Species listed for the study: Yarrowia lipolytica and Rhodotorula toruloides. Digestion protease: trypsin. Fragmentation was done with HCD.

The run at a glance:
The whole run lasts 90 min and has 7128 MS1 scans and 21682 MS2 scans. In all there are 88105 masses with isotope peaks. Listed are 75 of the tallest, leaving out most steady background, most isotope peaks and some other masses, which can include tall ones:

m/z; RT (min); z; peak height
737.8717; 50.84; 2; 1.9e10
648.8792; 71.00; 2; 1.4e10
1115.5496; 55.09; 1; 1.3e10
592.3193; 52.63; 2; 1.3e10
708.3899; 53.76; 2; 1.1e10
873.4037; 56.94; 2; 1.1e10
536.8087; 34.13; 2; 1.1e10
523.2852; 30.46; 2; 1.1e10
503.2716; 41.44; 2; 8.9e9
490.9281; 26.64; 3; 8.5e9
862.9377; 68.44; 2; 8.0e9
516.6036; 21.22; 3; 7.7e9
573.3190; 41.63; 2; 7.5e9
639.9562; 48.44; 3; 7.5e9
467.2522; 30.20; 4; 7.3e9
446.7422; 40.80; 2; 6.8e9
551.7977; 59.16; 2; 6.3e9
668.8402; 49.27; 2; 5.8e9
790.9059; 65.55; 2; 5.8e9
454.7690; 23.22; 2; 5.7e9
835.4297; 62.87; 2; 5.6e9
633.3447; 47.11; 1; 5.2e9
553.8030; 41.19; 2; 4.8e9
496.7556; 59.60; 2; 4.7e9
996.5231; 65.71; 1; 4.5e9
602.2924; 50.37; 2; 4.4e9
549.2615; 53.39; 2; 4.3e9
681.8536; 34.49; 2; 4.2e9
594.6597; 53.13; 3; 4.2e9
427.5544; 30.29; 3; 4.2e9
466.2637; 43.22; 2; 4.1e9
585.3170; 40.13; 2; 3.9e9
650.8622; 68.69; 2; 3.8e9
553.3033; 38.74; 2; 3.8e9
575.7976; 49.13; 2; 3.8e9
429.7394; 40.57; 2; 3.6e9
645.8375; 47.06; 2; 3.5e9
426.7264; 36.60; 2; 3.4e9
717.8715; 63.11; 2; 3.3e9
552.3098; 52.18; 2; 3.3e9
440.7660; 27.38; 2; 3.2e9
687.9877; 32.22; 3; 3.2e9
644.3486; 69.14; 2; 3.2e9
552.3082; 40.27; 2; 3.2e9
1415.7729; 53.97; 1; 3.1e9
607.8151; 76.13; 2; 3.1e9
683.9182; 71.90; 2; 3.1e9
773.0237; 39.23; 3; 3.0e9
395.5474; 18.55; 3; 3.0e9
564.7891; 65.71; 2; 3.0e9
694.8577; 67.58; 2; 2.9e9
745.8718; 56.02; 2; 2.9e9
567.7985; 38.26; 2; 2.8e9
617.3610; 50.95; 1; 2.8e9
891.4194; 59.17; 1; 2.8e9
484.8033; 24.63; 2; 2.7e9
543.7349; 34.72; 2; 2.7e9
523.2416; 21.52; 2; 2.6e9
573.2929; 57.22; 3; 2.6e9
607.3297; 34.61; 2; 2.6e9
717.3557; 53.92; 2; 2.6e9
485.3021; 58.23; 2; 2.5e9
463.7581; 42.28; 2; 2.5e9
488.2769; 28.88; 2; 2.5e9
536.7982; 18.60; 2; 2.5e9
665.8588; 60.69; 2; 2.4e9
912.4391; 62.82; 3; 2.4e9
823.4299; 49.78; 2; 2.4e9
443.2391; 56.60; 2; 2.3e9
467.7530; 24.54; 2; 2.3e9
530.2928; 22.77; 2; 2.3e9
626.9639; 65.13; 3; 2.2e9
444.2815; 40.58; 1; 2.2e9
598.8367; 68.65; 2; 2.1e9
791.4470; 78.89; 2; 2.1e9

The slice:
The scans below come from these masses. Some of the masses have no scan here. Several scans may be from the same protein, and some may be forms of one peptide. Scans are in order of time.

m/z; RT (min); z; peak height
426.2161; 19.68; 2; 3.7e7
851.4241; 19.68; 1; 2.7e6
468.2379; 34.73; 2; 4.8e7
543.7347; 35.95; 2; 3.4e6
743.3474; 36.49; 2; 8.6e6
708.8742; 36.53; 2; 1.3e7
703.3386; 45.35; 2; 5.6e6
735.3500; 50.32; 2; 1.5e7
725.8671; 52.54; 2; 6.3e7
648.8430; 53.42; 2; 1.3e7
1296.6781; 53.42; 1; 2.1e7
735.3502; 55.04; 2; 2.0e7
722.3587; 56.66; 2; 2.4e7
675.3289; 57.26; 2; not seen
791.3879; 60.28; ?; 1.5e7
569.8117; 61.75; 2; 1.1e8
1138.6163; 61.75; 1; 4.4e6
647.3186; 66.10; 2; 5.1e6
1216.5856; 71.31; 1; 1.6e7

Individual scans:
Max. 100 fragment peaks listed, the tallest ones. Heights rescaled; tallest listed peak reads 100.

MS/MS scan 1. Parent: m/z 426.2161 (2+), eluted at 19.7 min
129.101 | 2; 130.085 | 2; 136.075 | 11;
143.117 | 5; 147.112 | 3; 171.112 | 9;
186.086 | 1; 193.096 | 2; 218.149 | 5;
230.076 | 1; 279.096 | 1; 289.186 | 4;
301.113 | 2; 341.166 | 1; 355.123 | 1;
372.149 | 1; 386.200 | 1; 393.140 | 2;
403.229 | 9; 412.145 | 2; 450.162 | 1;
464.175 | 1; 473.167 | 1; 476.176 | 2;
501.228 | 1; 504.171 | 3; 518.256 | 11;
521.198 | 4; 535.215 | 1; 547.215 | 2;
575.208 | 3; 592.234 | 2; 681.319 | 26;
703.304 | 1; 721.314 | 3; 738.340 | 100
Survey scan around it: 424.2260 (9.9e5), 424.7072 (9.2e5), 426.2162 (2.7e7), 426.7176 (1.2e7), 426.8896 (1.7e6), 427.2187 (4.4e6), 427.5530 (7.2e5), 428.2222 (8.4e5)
Top hit: IGYDNAAK
Conf.: 99%
Protein: fumarate hydratase (FGENESH: predicted gene_5.217, A0A0K3CHZ0)
Fragment ions: 738.340 = y7, 681.319 = y6, 518.256 = y5, 136.075 = Imm-Y, 171.112 = b2, 403.229 = y4, 218.149 = y2, 143.117 = a2, 289.186 = y3, 721.314 = y7-NH3, 147.112 = y1, 301.113 = int. DNA, 129.101 = y1-H2O, 393.140 = int. YDN, 130.085 = y1-NH3, 464.175 = int. YDNA, 501.228 = y5-NH3, 186.086 = int. NA, 341.166 = y6^2+, 230.076 = int. DN, 450.162 = int. GYDN, 386.200 = y4-NH3, 279.096 = int. YD, 372.149 = int. DNAA

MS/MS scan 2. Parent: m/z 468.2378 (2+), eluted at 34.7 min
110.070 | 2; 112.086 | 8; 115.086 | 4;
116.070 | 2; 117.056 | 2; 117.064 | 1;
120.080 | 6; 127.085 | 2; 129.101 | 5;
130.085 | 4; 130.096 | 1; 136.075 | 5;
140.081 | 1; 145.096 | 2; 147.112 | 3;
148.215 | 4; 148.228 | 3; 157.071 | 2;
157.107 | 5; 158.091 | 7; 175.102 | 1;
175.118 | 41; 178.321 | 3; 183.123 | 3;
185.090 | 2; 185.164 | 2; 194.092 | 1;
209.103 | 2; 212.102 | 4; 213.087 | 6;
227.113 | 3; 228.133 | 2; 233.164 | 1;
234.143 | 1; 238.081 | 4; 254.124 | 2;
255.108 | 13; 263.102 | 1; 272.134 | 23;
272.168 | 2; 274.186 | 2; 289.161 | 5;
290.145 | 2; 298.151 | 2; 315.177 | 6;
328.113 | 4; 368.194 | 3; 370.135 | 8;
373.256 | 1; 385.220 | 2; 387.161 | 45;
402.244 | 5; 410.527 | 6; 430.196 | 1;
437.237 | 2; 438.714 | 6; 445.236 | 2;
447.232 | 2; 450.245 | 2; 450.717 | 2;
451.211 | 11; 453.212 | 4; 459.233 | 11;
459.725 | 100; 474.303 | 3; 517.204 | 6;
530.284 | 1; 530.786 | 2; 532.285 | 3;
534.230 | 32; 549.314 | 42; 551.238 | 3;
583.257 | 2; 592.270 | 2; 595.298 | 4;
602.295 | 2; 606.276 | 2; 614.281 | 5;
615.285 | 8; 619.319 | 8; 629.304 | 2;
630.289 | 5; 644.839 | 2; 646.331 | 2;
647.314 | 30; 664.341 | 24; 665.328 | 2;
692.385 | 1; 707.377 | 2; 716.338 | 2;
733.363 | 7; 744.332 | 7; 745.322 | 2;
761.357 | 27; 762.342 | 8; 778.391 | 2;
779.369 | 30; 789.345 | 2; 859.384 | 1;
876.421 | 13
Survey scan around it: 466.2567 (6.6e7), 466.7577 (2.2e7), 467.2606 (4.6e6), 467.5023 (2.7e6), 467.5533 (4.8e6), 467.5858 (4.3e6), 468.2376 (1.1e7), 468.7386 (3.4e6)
Top hit: RDDFLNR
Conf.: 99%
Protein: RHTO0S19e02322g1_1 (FGENESH: predicted gene_13.216, A0A061BL35)
Fragment ions: 459.725 = prec-NH3^2+, 387.161 = b3, 549.314 = y4, 175.118 = y1, 534.230 = b4, 647.314 = b5, 779.369 = y6, 761.357 = b6, 664.341 = y5, 272.134 = b2, 255.108 = b2-NH3, 459.233 = prec-H2O^2+, 762.342 = y6-NH3, 619.319 = a5, 112.086 = Imm-R-NH3, 370.135 = b3-NH3, 744.332 = b6-NH3, 733.363 = a6, 158.091 = y1-NH3, 120.080 = Imm-F, 517.204 = b4-NH3, 630.289 = b5-NH3, 289.161 = y2, 402.244 = y3, 157.107 = y1-H2O, 532.285 = y4-NH3, 629.304 = b5-H2O, 646.331 = y5-H2O, 228.133 = int. LN, 254.124 = b2-H2O, 385.220 = y3-NH3, 263.102 = int. DF

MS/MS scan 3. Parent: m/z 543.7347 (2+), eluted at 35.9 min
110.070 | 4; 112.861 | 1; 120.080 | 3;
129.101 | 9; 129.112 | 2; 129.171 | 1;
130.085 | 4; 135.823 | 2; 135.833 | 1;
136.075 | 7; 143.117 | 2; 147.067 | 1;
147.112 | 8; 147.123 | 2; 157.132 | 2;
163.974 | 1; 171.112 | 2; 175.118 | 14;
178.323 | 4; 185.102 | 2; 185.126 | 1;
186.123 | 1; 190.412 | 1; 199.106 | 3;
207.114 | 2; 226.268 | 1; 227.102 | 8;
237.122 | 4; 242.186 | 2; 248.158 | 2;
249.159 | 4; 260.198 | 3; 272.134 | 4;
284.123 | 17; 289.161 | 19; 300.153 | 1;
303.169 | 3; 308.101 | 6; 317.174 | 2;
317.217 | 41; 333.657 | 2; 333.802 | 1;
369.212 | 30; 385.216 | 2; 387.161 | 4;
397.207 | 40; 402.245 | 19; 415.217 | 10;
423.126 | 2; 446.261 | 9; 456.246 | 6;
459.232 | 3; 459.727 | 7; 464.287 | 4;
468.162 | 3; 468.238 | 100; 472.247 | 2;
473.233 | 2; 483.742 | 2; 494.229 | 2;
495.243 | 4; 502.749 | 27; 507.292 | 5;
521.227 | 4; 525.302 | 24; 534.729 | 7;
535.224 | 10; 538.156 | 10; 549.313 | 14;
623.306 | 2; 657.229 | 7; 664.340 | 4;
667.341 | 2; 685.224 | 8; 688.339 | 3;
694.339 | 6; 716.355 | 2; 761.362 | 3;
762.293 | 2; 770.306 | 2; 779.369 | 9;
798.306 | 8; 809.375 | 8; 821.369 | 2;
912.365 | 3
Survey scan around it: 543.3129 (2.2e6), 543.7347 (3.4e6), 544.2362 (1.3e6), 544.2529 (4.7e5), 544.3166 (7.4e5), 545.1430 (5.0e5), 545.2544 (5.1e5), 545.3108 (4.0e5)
Against scan 2, this peptide measures about 150.99 Da heavier. Recurring here: that scan's y1, y2, y3, y4, y5 and y6. Shifted by that mass: scan 2's b2 to 423.126 (b3 here), b3 to 538.156 (b4 here), b4 to 685.224 (b5 here), b5 to 798.306 (b6 here).
Top hit: C[Trioxidation]RDDFLNR
Conf.: 90%
Protein: RHTO0S19e02322g1_1 (FGENESH: predicted gene_13.216, A0A061BL35)
Fragment ions: 468.238 = y7^2+, 289.161 = y2, 402.245 = y3, 175.118 = y1, 549.313 = y4, 538.156 = b4, 535.224 = prec-NH3^2+, 779.369 = y6, 685.224 = b5, 798.306 = b6, 657.229 = a5, 459.727 = y7-NH3^2+, 534.729 = prec-H2O^2+, 308.101 = b2, 387.161 = int. RDD, 272.134 = y2-NH3, 664.340 = y5, 459.232 = y7-H2O^2+, 120.080 = Imm-F, 761.362 = y6-H2O, 129.112 = Imm-R, 423.126 = b3, 385.216 = y3-NH3

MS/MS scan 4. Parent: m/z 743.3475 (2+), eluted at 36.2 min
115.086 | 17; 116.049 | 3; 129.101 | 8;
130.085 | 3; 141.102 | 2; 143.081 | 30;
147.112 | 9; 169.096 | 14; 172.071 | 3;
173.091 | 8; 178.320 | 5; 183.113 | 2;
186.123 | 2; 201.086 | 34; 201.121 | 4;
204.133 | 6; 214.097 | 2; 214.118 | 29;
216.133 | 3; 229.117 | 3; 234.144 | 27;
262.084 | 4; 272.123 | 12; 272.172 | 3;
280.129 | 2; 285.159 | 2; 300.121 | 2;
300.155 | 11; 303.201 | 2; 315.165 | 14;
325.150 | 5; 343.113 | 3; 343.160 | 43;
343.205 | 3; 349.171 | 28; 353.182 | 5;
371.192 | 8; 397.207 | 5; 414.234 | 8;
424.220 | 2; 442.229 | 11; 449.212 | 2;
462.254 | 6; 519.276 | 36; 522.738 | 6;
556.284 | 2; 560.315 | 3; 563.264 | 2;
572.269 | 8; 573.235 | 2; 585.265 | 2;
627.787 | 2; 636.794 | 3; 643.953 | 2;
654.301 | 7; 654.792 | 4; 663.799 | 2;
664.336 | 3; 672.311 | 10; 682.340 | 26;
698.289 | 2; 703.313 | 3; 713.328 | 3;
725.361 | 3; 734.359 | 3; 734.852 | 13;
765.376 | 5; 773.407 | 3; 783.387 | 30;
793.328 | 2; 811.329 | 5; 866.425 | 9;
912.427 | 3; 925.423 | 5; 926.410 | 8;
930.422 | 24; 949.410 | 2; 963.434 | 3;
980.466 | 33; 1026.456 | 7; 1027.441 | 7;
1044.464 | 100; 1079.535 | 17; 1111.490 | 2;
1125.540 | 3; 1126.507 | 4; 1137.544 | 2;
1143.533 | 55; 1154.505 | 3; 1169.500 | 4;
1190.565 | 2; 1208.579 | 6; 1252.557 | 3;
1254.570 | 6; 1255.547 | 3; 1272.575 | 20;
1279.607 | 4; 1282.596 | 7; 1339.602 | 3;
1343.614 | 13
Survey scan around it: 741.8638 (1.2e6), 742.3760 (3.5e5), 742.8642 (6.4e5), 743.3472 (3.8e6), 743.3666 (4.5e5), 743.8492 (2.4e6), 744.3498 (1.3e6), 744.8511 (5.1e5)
Top hit: AAAEVNM[Oxidation]TYGLDSK
Conf.: 99%
Protein: fumarate hydratase (FGENESH: predicted gene_5.217, A0A0K3CHZ0)
Fragment ions: 1044.464 = y9, 1143.533 = y10, 343.160 = b4, 519.276 = y5, 201.086 = int. AE, 980.466 = y9-CH4SO, 783.387 = y7, 143.081 = b2, 214.118 = b3, 349.171 = y3, 234.144 = y2, 682.340 = y6, 930.422 = y8, 1272.575 = y11, 1079.535 = y10-CH4SO, 115.086 = a2, 315.165 = a4, 1343.614 = y12, 272.123 = int. AAE, 442.229 = b5, 300.155 = int. AEV, 672.311 = y12^2+, 147.112 = y1, 866.425 = y8-CH4SO, 414.234 = a5, 371.192 = int. AAEV, 173.091 = int. AE-CO, 572.269 = y10^2+, 129.101 = y1-H2O, 1026.456 = y9-H2O, 1027.441 = y9-NH3, 1208.579 = y11-CH4SO, 522.738 = y9^2+, 462.254 = y4, 1254.570 = y11-H2O, 325.150 = b4-H2O, 765.376 = y7-H2O, 1279.607 = y12-CH4SO, 262.084 = int. NM[Oxidation], 201.121 = int. EV-CO, 1126.507 = y10-NH3, 703.313 = b7, 216.133 = y2-H2O, 130.085 = y1-NH3, 664.336 = y6-H2O, 229.117 = int. EV, 636.794 = y11^2+, 1252.557 = b12, 1255.547 = y11-NH3, 627.787 = y11-H2O^2+, 949.410 = b9-H2O, 663.799 = y12-NH3^2+, 186.123 = a3, 424.220 = b5-H2O, 563.264 = y10-H2O^2+

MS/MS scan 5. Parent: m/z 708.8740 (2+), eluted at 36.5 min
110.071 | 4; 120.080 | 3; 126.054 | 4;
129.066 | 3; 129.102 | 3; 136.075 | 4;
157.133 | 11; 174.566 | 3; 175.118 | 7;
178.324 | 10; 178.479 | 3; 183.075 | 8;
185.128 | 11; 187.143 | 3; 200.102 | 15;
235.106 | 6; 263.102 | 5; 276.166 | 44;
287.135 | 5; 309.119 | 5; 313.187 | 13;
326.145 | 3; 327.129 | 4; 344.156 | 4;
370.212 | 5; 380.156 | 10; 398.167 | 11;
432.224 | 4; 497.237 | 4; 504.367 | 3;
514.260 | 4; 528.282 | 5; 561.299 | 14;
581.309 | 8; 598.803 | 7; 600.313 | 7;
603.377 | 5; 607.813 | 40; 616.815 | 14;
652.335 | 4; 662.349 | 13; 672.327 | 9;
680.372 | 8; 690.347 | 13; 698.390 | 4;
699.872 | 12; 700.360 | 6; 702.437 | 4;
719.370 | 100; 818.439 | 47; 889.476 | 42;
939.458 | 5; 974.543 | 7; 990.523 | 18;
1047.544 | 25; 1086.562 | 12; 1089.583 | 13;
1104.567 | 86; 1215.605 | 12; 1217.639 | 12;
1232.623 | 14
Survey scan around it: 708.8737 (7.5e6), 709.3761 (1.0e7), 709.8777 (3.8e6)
Top hit: LAQGGTAVGTGLN[Deamidated]TR
Conf.: 99%
Protein: fumarate hydratase (FGENESH: predicted gene_5.217, A0A0K3CHZ0)
Fragment ions: 719.370 = y7, 1104.567 = y12, 818.439 = y8, 276.166 = y2, 889.476 = y9, 607.813 = y13-H2O^2+, 1047.544 = y11, 990.523 = y10, 200.102 = int. AQ, 1232.623 = y13, 616.815 = y13^2+, 561.299 = y5, 662.349 = y6, 313.187 = b3, 1215.605 = y13-NH3, 1086.562 = y12-H2O, 699.872 = prec-H2O^2+, 157.133 = a2, 185.128 = b2, 680.372 = b8-H2O, 581.309 = b7-H2O, 175.118 = y1, 700.360 = prec-NH3^2+, 370.212 = b4, 528.282 = b6, 287.135 = int. GGTA, 698.390 = b8, 652.335 = y14^2+, 344.156 = int. QGGT

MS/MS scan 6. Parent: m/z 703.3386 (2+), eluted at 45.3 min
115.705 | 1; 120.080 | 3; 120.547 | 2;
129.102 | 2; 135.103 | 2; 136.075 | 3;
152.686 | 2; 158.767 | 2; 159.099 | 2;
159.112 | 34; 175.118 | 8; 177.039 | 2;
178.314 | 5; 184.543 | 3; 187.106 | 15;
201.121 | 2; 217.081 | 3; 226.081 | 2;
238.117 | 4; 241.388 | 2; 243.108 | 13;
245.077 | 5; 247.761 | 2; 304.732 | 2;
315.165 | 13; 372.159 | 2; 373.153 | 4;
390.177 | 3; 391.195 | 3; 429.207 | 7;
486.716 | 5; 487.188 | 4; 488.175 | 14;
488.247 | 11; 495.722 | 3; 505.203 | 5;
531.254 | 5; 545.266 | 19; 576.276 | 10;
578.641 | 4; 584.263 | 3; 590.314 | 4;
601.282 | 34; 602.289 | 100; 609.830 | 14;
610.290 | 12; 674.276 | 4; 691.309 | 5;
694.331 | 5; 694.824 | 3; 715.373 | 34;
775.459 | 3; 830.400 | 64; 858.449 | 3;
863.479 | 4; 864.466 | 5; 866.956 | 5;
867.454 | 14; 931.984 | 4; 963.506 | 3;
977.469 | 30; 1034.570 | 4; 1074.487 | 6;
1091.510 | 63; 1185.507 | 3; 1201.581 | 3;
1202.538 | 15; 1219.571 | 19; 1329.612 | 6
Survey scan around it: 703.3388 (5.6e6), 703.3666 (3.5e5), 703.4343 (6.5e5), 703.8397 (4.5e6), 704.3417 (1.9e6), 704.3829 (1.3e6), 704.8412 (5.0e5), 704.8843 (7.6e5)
Top hit: SVQNFDIGGPSER
Conf.: 99%
Protein: fumarate hydratase (FGENESH: predicted gene_5.217, A0A0K3CHZ0)
Fragment ions: 602.289 = y6, 830.400 = y8, 1091.510 = y10, 715.373 = y7, 159.112 = a2, 601.282 = y11-H2O^2+, 977.469 = y9, 545.266 = y5, 1219.571 = y11, 1202.538 = y11-NH3, 187.106 = b2, 243.108 = int. QN, 315.165 = b3, 610.290 = y11^2+, 488.247 = y4, 576.276 = b5, 175.118 = y1, 429.207 = b4, 1074.487 = y10-NH3, 694.331 = prec-H2O^2+, 691.309 = b6, 505.203 = int. QNFD, 674.276 = b6-NH3, 217.081 = int. SE, 390.177 = int. QNF, 694.824 = prec-NH3^2+, 391.195 = y3, 120.080 = Imm-F

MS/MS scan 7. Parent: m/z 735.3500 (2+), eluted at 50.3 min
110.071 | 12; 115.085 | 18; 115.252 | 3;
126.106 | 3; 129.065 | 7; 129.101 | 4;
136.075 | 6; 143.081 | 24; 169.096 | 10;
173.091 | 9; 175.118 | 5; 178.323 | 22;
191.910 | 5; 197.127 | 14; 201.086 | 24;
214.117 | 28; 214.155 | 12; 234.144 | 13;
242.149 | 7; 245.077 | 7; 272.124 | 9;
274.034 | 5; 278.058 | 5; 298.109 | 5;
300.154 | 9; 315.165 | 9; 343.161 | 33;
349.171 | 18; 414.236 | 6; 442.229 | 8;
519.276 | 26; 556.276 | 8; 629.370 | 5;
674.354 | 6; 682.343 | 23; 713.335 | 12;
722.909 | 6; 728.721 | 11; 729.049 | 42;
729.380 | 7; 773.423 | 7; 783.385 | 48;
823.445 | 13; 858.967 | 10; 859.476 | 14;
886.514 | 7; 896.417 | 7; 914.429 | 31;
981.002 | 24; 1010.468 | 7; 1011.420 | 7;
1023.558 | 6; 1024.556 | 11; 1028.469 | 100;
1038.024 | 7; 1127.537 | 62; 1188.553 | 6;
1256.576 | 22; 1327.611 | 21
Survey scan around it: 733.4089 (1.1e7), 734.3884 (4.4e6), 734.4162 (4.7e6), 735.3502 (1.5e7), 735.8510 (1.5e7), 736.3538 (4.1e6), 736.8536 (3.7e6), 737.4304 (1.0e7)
Compared with scan 4, this peptide measures about 15.99 Da lighter. The peaks in common include that scan's b3, b4, b5, y2, y3, y5, y6 and y7. Shifted by that mass: scan 4's y8 to 914.429, y9 to 1028.469, y10 to 1127.537, y11 to 1256.576, y12 to 1327.611.
Top hit: AAAEVNMTYGLDSK
Conf.: 99%
Protein: fumarate hydratase (FGENESH: predicted gene_5.217, A0A0K3CHZ0)
Fragment ions: 1028.469 = y9, 1127.537 = y10, 783.385 = y7, 343.161 = b4, 914.429 = y8, 214.117 = b3, 519.276 = y5, 143.081 = b2, 201.086 = int. AE, 682.343 = y6, 1256.576 = y11, 1327.611 = y12, 115.085 = a2, 349.171 = y3, 234.144 = y2, 272.124 = int. AAE, 300.154 = int. AEV, 315.165 = a4, 173.091 = int. AE-CO, 556.276 = b6, 442.229 = b5, 896.417 = y8-H2O, 1010.468 = y9-H2O, 414.236 = a5, 136.075 = Imm-Y, 129.101 = y1-H2O

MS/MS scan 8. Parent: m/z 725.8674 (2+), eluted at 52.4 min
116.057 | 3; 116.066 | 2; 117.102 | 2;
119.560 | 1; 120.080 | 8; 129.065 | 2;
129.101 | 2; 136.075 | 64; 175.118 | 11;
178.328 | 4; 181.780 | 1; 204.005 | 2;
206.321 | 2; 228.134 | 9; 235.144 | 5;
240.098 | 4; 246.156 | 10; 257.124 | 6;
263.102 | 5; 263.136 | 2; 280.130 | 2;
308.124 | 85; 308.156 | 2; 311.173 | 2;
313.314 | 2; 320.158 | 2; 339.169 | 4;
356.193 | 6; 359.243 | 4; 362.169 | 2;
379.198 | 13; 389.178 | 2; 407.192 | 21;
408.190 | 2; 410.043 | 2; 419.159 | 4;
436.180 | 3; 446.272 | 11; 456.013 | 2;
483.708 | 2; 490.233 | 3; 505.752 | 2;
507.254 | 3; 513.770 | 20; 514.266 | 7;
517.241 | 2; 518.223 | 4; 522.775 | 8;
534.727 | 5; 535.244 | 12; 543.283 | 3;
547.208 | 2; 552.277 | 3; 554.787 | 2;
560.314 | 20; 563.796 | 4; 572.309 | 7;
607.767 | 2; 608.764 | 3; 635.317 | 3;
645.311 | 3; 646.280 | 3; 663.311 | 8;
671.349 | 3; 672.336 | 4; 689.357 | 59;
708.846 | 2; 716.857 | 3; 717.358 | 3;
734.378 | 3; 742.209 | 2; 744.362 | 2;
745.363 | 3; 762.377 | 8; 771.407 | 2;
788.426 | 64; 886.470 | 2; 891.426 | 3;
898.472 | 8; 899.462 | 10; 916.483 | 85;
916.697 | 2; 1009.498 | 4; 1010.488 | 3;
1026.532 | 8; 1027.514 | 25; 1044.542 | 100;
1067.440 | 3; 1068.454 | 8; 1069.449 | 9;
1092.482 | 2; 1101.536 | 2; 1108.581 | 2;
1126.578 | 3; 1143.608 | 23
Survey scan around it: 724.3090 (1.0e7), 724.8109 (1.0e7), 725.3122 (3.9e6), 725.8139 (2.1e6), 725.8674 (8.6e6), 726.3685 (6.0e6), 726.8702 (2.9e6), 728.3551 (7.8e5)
Top hit: SGYVQQVENSIAR
Conf.: 99%
Protein: fumarate hydratase (FGENESH: predicted gene_5.217, A0A0K3CHZ0)
Fragment ions: 1044.542 = y9, 916.483 = y8, 308.124 = b3, 788.426 = y7, 136.075 = Imm-Y, 689.357 = y6, 1027.514 = y9-NH3, 1143.608 = y10, 407.192 = b4, 560.314 = y5, 513.770 = y9-H2O^2+, 379.198 = a4, 446.272 = y4, 175.118 = y1, 246.156 = y2, 899.462 = y8-NH3, 228.134 = int. VQ, 663.311 = b6, 762.377 = b7, 1026.532 = y9-H2O, 898.472 = y8-H2O, 522.775 = y9^2+, 514.266 = y9-NH3^2+, 572.309 = y10^2+, 356.193 = int. VQQ, 257.124 = int. QQ, 672.336 = y6-NH3, 563.796 = y10-NH3^2+, 518.223 = b5-NH3, 359.243 = y3, 671.349 = y6-H2O, 717.358 = prec-NH3^2+, 646.280 = b6-NH3, 543.283 = y5-NH3, 891.426 = b8, 635.317 = a6, 716.857 = prec-H2O^2+, 1126.578 = y10-NH3, 734.378 = a7, 744.362 = b7-H2O, 517.241 = b5-H2O, 320.158 = int. GYV, 389.178 = b4-H2O, 280.130 = a3

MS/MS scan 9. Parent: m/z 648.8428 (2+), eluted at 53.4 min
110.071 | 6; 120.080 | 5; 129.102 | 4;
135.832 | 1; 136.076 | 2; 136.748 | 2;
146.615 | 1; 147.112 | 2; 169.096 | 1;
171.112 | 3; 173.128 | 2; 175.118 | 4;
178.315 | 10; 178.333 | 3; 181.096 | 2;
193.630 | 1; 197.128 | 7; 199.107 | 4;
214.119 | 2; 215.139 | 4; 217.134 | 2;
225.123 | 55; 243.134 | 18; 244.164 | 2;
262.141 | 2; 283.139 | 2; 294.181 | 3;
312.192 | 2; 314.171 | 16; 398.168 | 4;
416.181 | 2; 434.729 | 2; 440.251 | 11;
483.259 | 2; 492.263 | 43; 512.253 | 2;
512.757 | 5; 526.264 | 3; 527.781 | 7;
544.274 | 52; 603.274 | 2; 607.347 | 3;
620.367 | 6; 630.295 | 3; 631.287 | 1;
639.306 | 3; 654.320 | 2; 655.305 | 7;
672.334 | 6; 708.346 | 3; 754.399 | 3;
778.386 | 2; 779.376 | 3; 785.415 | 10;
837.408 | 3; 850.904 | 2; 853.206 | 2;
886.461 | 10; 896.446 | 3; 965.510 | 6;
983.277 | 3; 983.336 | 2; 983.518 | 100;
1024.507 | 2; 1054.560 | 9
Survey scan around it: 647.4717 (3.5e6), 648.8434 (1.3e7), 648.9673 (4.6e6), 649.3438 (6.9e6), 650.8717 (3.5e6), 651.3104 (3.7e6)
Top hit: [Acetyl]-SIAPTLQPGQDK
Conf.: 99%
Protein: fumarate hydratase (FGENESH: predicted gene_5.217, A0A0K3CHZ0)
Fragment ions: 983.518 = y9, 225.123 = b2-H2O, 544.274 = y5, 492.263 = y9^2+, 243.134 = b2, 314.171 = b3, 440.251 = int. PTLQ, 886.461 = y8, 785.415 = y7, 1054.560 = y10, 527.781 = y10^2+, 655.305 = y6-NH3, 965.510 = y9-H2O, 672.334 = y6, 215.139 = a2, 129.102 = y1-H2O, 199.107 = int. PT, 398.168 = int. PGQD, 294.181 = int. PTL-H2O, 607.347 = b6-H2O, 171.112 = int. PT-CO, 526.264 = y5-H2O, 483.259 = y9-H2O^2+, 147.112 = y1, 654.320 = y6-H2O, 181.096 = int. PT-H2O, 312.192 = int. PTL, 434.729 = y8-H2O^2+, 283.139 = int. QPG, 262.141 = y2, 169.096 = int. AP

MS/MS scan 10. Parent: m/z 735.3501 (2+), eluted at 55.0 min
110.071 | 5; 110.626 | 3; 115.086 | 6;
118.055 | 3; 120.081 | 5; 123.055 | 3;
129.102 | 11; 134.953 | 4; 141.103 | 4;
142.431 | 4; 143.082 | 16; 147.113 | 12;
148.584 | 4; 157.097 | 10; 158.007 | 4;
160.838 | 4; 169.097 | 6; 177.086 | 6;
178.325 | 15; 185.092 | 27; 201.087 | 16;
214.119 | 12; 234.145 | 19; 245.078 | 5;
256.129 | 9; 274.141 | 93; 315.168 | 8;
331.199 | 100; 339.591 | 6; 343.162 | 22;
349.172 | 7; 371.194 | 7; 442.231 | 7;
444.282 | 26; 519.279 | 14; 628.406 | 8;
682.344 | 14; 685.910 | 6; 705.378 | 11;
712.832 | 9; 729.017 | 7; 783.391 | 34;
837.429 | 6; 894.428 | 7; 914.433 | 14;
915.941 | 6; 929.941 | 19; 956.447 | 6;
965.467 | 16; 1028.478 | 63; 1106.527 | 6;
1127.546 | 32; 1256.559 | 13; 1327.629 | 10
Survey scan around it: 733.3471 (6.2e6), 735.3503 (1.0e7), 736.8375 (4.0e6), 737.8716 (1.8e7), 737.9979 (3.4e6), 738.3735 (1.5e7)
Same precursor as scan 7, but 5 min later. The peaks in common include that scan's y3, y5, y6, y7, y8, y9, y10 and y12.
Top hit: AAAEVNMTYGLDSK
Conf.: 99%
Protein: fumarate hydratase (FGENESH: predicted gene_5.217, A0A0K3CHZ0)
Fragment ions: 1028.478 = y9, 783.391 = y7, 1127.546 = y10, 343.162 = b4, 234.145 = y2, 143.082 = b2, 914.433 = y8, 682.344 = y6, 519.279 = y5, 214.119 = b3, 147.113 = y1, 129.102 = y1-H2O, 1327.629 = y12, 315.168 = a4, 371.194 = int. AAEV, 442.231 = b5, 349.172 = y3, 115.086 = a2

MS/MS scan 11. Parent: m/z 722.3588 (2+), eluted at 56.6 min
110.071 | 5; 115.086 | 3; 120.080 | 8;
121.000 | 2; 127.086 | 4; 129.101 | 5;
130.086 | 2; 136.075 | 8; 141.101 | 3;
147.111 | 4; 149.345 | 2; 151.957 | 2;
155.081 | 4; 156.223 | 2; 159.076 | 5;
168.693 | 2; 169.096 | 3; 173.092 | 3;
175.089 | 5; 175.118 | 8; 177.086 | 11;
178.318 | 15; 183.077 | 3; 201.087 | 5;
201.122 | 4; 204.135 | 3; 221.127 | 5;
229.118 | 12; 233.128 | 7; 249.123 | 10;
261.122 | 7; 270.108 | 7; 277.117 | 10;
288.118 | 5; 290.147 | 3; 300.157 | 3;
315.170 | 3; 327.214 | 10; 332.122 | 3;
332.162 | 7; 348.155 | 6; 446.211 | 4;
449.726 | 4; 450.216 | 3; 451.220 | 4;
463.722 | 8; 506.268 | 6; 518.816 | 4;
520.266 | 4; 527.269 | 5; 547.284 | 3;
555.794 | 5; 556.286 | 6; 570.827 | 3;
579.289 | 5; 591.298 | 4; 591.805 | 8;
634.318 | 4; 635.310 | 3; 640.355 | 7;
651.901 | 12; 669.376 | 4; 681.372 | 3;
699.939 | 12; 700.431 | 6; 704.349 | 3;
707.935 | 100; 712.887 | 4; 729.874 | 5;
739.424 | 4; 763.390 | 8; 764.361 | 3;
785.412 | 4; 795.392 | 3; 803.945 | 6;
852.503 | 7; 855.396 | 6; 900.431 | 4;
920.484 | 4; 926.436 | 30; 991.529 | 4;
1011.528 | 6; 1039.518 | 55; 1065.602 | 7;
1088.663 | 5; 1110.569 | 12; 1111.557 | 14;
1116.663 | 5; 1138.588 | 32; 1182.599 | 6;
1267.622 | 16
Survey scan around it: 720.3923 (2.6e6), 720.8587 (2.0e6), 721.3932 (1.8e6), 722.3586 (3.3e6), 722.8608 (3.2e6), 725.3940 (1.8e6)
Top hit: FEALAAHDAIVEAS
Conf.: 99%
Protein: fumarate hydratase (FGENESH: predicted gene_5.217, A0A0K3CHZ0)
Fragment ions: 1039.518 = b10, 1138.588 = b11, 926.436 = b9, 1267.622 = b12, 177.086 = y2, 249.123 = a2, 277.117 = b2, 120.080 = Imm-F, 463.722 = b9^2+, 348.155 = b3, 1011.528 = a10, 855.396 = b8, 159.076 = y2-H2O, 110.071 = Imm-H, 288.118 = y3-H2O, 634.318 = b12^2+, 520.266 = b10^2+, 300.157 = int. DAI, 704.349 = y7

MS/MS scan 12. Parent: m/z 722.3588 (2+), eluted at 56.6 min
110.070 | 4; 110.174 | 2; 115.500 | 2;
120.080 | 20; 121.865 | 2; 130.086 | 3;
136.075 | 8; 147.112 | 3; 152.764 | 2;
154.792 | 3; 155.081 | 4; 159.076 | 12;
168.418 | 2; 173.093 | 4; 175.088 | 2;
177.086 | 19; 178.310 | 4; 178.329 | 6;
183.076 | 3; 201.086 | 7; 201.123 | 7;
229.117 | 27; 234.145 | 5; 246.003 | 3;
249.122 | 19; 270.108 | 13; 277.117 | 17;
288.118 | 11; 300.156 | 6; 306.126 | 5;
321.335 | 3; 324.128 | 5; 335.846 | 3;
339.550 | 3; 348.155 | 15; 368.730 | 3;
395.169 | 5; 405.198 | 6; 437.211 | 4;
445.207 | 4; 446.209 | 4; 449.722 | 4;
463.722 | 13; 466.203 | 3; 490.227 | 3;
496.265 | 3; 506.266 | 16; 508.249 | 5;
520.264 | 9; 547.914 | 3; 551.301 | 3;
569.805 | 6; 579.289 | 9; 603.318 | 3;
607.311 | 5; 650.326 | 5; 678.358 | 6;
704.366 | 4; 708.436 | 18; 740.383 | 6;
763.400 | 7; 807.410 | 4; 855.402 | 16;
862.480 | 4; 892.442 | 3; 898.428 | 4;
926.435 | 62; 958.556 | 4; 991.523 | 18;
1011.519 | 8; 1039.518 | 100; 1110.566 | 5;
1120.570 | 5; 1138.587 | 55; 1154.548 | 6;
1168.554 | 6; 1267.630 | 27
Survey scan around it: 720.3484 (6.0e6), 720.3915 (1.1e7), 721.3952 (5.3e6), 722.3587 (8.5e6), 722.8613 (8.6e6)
Same precursor as scan 11 and at about the same time. Recurring here: that scan's b8, b9, b9^2+, b10, b10^2+, b11, b12 and y2.
Top hit: FEALAAHDAIVEAS
Conf.: 99%
Protein: fumarate hydratase (FGENESH: predicted gene_5.217, A0A0K3CHZ0)
Fragment ions: 1039.518 = b10, 926.435 = b9, 1138.587 = b11, 1267.630 = b12, 229.117 = int. VE, 120.080 = Imm-F, 177.086 = y2, 249.122 = a2, 277.117 = b2, 855.402 = b8, 348.155 = b3, 463.722 = b9^2+, 159.076 = y2-H2O, 288.118 = y3-H2O, 520.264 = b10^2+, 1011.519 = a10, 201.123 = int. VE-CO, 201.086 = int. EA, 300.156 = int. DAI, 405.198 = y4, 395.169 = int. AAHD, 1120.570 = b11-H2O, 306.126 = y3, 324.128 = int. AHD, 110.070 = Imm-H, 173.093 = int. EA-CO, 437.211 = int. HDAI, 603.318 = b6, 183.076 = int. EA-H2O

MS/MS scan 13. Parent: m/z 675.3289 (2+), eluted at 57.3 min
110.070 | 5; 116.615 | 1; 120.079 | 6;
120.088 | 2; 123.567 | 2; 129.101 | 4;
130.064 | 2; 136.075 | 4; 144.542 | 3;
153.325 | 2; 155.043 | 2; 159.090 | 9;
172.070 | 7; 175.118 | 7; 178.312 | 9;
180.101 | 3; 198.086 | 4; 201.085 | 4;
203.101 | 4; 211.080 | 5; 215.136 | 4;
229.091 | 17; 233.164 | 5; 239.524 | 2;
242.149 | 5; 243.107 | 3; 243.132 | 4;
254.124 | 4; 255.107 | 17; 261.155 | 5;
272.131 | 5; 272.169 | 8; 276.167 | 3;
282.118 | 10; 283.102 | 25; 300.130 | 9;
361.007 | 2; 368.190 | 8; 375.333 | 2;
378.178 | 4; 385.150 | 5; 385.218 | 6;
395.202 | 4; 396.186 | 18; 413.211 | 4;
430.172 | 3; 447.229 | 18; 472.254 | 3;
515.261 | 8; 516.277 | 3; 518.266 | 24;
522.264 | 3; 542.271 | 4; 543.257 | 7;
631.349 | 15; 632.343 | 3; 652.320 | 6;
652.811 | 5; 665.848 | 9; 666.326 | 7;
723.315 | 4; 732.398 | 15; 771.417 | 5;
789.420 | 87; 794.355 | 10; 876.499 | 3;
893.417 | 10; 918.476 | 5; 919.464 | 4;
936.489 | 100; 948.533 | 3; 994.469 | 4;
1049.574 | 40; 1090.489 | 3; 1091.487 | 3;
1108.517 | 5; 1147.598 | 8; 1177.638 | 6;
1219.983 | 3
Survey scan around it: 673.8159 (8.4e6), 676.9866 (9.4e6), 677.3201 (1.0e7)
Top hit: GALNTVAC[Nethylmaleimide]SFNK
Conf.: 90%
Protein: fumarate hydratase (FGENESH: predicted gene_5.217, A0A0K3CHZ0)
Fragment ions: 794.355 = y6, 893.417 = y7, 666.326 = prec-H2O^2+, 120.079 = Imm-F, 261.155 = y2, 1108.517 = y9, 242.149 = b3, 994.469 = y8, 723.315 = y5, 1090.489 = y9-H2O, 1091.487 = y9-NH3

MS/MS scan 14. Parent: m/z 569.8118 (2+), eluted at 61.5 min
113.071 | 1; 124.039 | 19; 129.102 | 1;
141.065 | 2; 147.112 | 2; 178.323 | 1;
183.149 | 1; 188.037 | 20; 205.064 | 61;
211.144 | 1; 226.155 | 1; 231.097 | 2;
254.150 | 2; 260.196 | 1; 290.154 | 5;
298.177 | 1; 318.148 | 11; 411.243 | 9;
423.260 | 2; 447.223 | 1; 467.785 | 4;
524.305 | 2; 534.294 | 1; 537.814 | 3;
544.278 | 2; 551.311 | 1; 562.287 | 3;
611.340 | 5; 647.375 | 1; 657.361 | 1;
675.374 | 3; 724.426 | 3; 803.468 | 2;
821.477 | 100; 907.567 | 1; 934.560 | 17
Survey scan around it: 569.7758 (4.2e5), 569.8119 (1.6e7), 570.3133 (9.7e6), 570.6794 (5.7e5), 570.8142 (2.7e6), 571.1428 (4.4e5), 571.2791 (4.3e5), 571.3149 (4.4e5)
Top hit: GM[Oxidation]IPLSTYLK
Conf.: 99%
Protein: RHTO0S19e02322g1_1 (FGENESH: predicted gene_13.216, A0A061BL35)
Fragment ions: 821.477 = y7, 205.064 = b2, 934.560 = y8, 318.148 = b3, 411.243 = y7^2+, 290.154 = a3, 611.340 = y5, 467.785 = y8^2+, 675.374 = int. PLSTYL, 537.814 = prec-CH4SO^2+, 724.426 = y6, 562.287 = int. PLSTY, 141.065 = b2-CH4SO, 803.468 = y7-H2O, 147.112 = y1, 524.305 = y4, 254.150 = b3-CH4SO, 423.260 = y3, 183.149 = int. IP-CO, 260.196 = y2, 129.102 = y1-H2O, 211.144 = int. IP, 298.177 = int. PLS

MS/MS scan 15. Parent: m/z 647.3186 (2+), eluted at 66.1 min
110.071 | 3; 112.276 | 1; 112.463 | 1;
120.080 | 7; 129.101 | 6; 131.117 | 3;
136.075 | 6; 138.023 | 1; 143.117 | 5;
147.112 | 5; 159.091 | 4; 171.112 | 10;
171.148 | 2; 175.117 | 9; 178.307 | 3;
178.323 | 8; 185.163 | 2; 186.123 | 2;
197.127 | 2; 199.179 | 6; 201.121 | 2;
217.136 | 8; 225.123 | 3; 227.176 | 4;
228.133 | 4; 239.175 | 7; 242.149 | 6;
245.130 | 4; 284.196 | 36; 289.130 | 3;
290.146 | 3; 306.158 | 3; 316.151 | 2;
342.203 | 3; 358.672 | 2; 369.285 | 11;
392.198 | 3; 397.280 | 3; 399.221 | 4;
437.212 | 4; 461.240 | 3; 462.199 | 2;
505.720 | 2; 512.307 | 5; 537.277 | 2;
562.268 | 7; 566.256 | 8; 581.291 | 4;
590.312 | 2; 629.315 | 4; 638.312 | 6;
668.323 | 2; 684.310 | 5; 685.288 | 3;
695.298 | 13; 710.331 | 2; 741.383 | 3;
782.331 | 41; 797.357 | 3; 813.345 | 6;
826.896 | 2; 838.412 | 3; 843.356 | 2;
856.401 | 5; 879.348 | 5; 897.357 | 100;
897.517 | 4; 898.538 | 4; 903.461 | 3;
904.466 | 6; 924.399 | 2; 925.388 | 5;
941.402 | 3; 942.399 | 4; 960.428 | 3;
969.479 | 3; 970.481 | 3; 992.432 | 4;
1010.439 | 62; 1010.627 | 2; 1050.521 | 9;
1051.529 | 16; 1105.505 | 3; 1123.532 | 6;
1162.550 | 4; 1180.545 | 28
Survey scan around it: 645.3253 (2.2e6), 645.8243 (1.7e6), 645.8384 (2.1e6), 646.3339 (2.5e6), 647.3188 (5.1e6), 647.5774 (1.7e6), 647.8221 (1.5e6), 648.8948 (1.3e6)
Top hit: LGLLDSEEFDR
Conf.: 99%
Protein: fumarate hydratase (FGENESH: predicted gene_5.217, A0A0K3CHZ0)
Fragment ions: 897.357 = y7, 1010.439 = y8, 782.331 = y6, 284.196 = b3, 1180.545 = y10, 695.298 = y5, 369.285 = a4, 171.112 = b2, 175.117 = y1, 566.256 = y4, 562.268 = y9^2+, 120.080 = Imm-F, 1123.532 = y9, 638.312 = prec-H2O^2+, 199.179 = int. LL-CO, 512.307 = b5, 143.117 = a2, 879.348 = y7-H2O, 399.221 = int. GLLD, 992.432 = y8-H2O, 227.176 = int. LL, 437.212 = y3, 290.146 = y2, 342.203 = int. LLD, 397.280 = b4, 1105.505 = y9-H2O, 505.720 = y8^2+, 316.151 = int. LDS

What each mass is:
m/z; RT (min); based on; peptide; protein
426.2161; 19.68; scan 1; IGYDNAAK; fumarate hydratase (A0A0K3CHZ0)
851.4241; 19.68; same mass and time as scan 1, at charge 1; IGYDNAAK; fumarate hydratase (A0A0K3CHZ0)
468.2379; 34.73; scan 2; RDDFLNR; RHTO0S19e02322g1_1 (A0A061BL35)
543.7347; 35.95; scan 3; C[Trioxidation]RDDFLNR; RHTO0S19e02322g1_1 (A0A061BL35)
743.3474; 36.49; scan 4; AAAEVNM[Oxidation]TYGLDSK; fumarate hydratase (A0A0K3CHZ0)
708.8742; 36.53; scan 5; LAQGGTAVGTGLN[Deamidated]TR; fumarate hydratase (A0A0K3CHZ0)
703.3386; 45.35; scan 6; SVQNFDIGGPSER; fumarate hydratase (A0A0K3CHZ0)
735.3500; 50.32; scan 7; AAAEVNMTYGLDSK; fumarate hydratase (A0A0K3CHZ0)
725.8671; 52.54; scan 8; SGYVQQVENSIAR; fumarate hydratase (A0A0K3CHZ0)
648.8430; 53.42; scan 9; [Acetyl]-SIAPTLQPGQDK; fumarate hydratase (A0A0K3CHZ0)
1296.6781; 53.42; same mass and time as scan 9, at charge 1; [Acetyl]-SIAPTLQPGQDK; fumarate hydratase (A0A0K3CHZ0)
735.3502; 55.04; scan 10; AAAEVNMTYGLDSK; fumarate hydratase (A0A0K3CHZ0)
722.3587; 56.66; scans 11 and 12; FEALAAHDAIVEAS; fumarate hydratase (A0A0K3CHZ0)
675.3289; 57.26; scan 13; GALNTVAC[Nethylmaleimide]SFNK; fumarate hydratase (A0A0K3CHZ0)
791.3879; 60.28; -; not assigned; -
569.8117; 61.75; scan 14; GM[Oxidation]IPLSTYLK; RHTO0S19e02322g1_1 (A0A061BL35)
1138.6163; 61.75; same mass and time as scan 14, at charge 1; GM[Oxidation]IPLSTYLK; RHTO0S19e02322g1_1 (A0A061BL35)
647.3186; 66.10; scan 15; LGLLDSEEFDR; fumarate hydratase (A0A0K3CHZ0)
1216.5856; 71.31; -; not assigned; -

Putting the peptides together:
- Scans 1, 4, 5, 6, 7, 8, 9, 10, 11, 12, 13 and 15: 9 peptides of fumarate hydratase (FGENESH: predicted gene_5.217, A0A0K3CHZ0). These scans cover residues 2-13, 39-51, 66-79, 214-226, 237-251, 277-302, 428-435 and 454-464 of its 477 residues.
- Scans 2, 3 and 14: 3 peptides of RHTO0S19e02322g1_1 (FGENESH: predicted gene_13.216, A0A061BL35). These scans cover residues 23-32 and 101-108 of its 160 residues.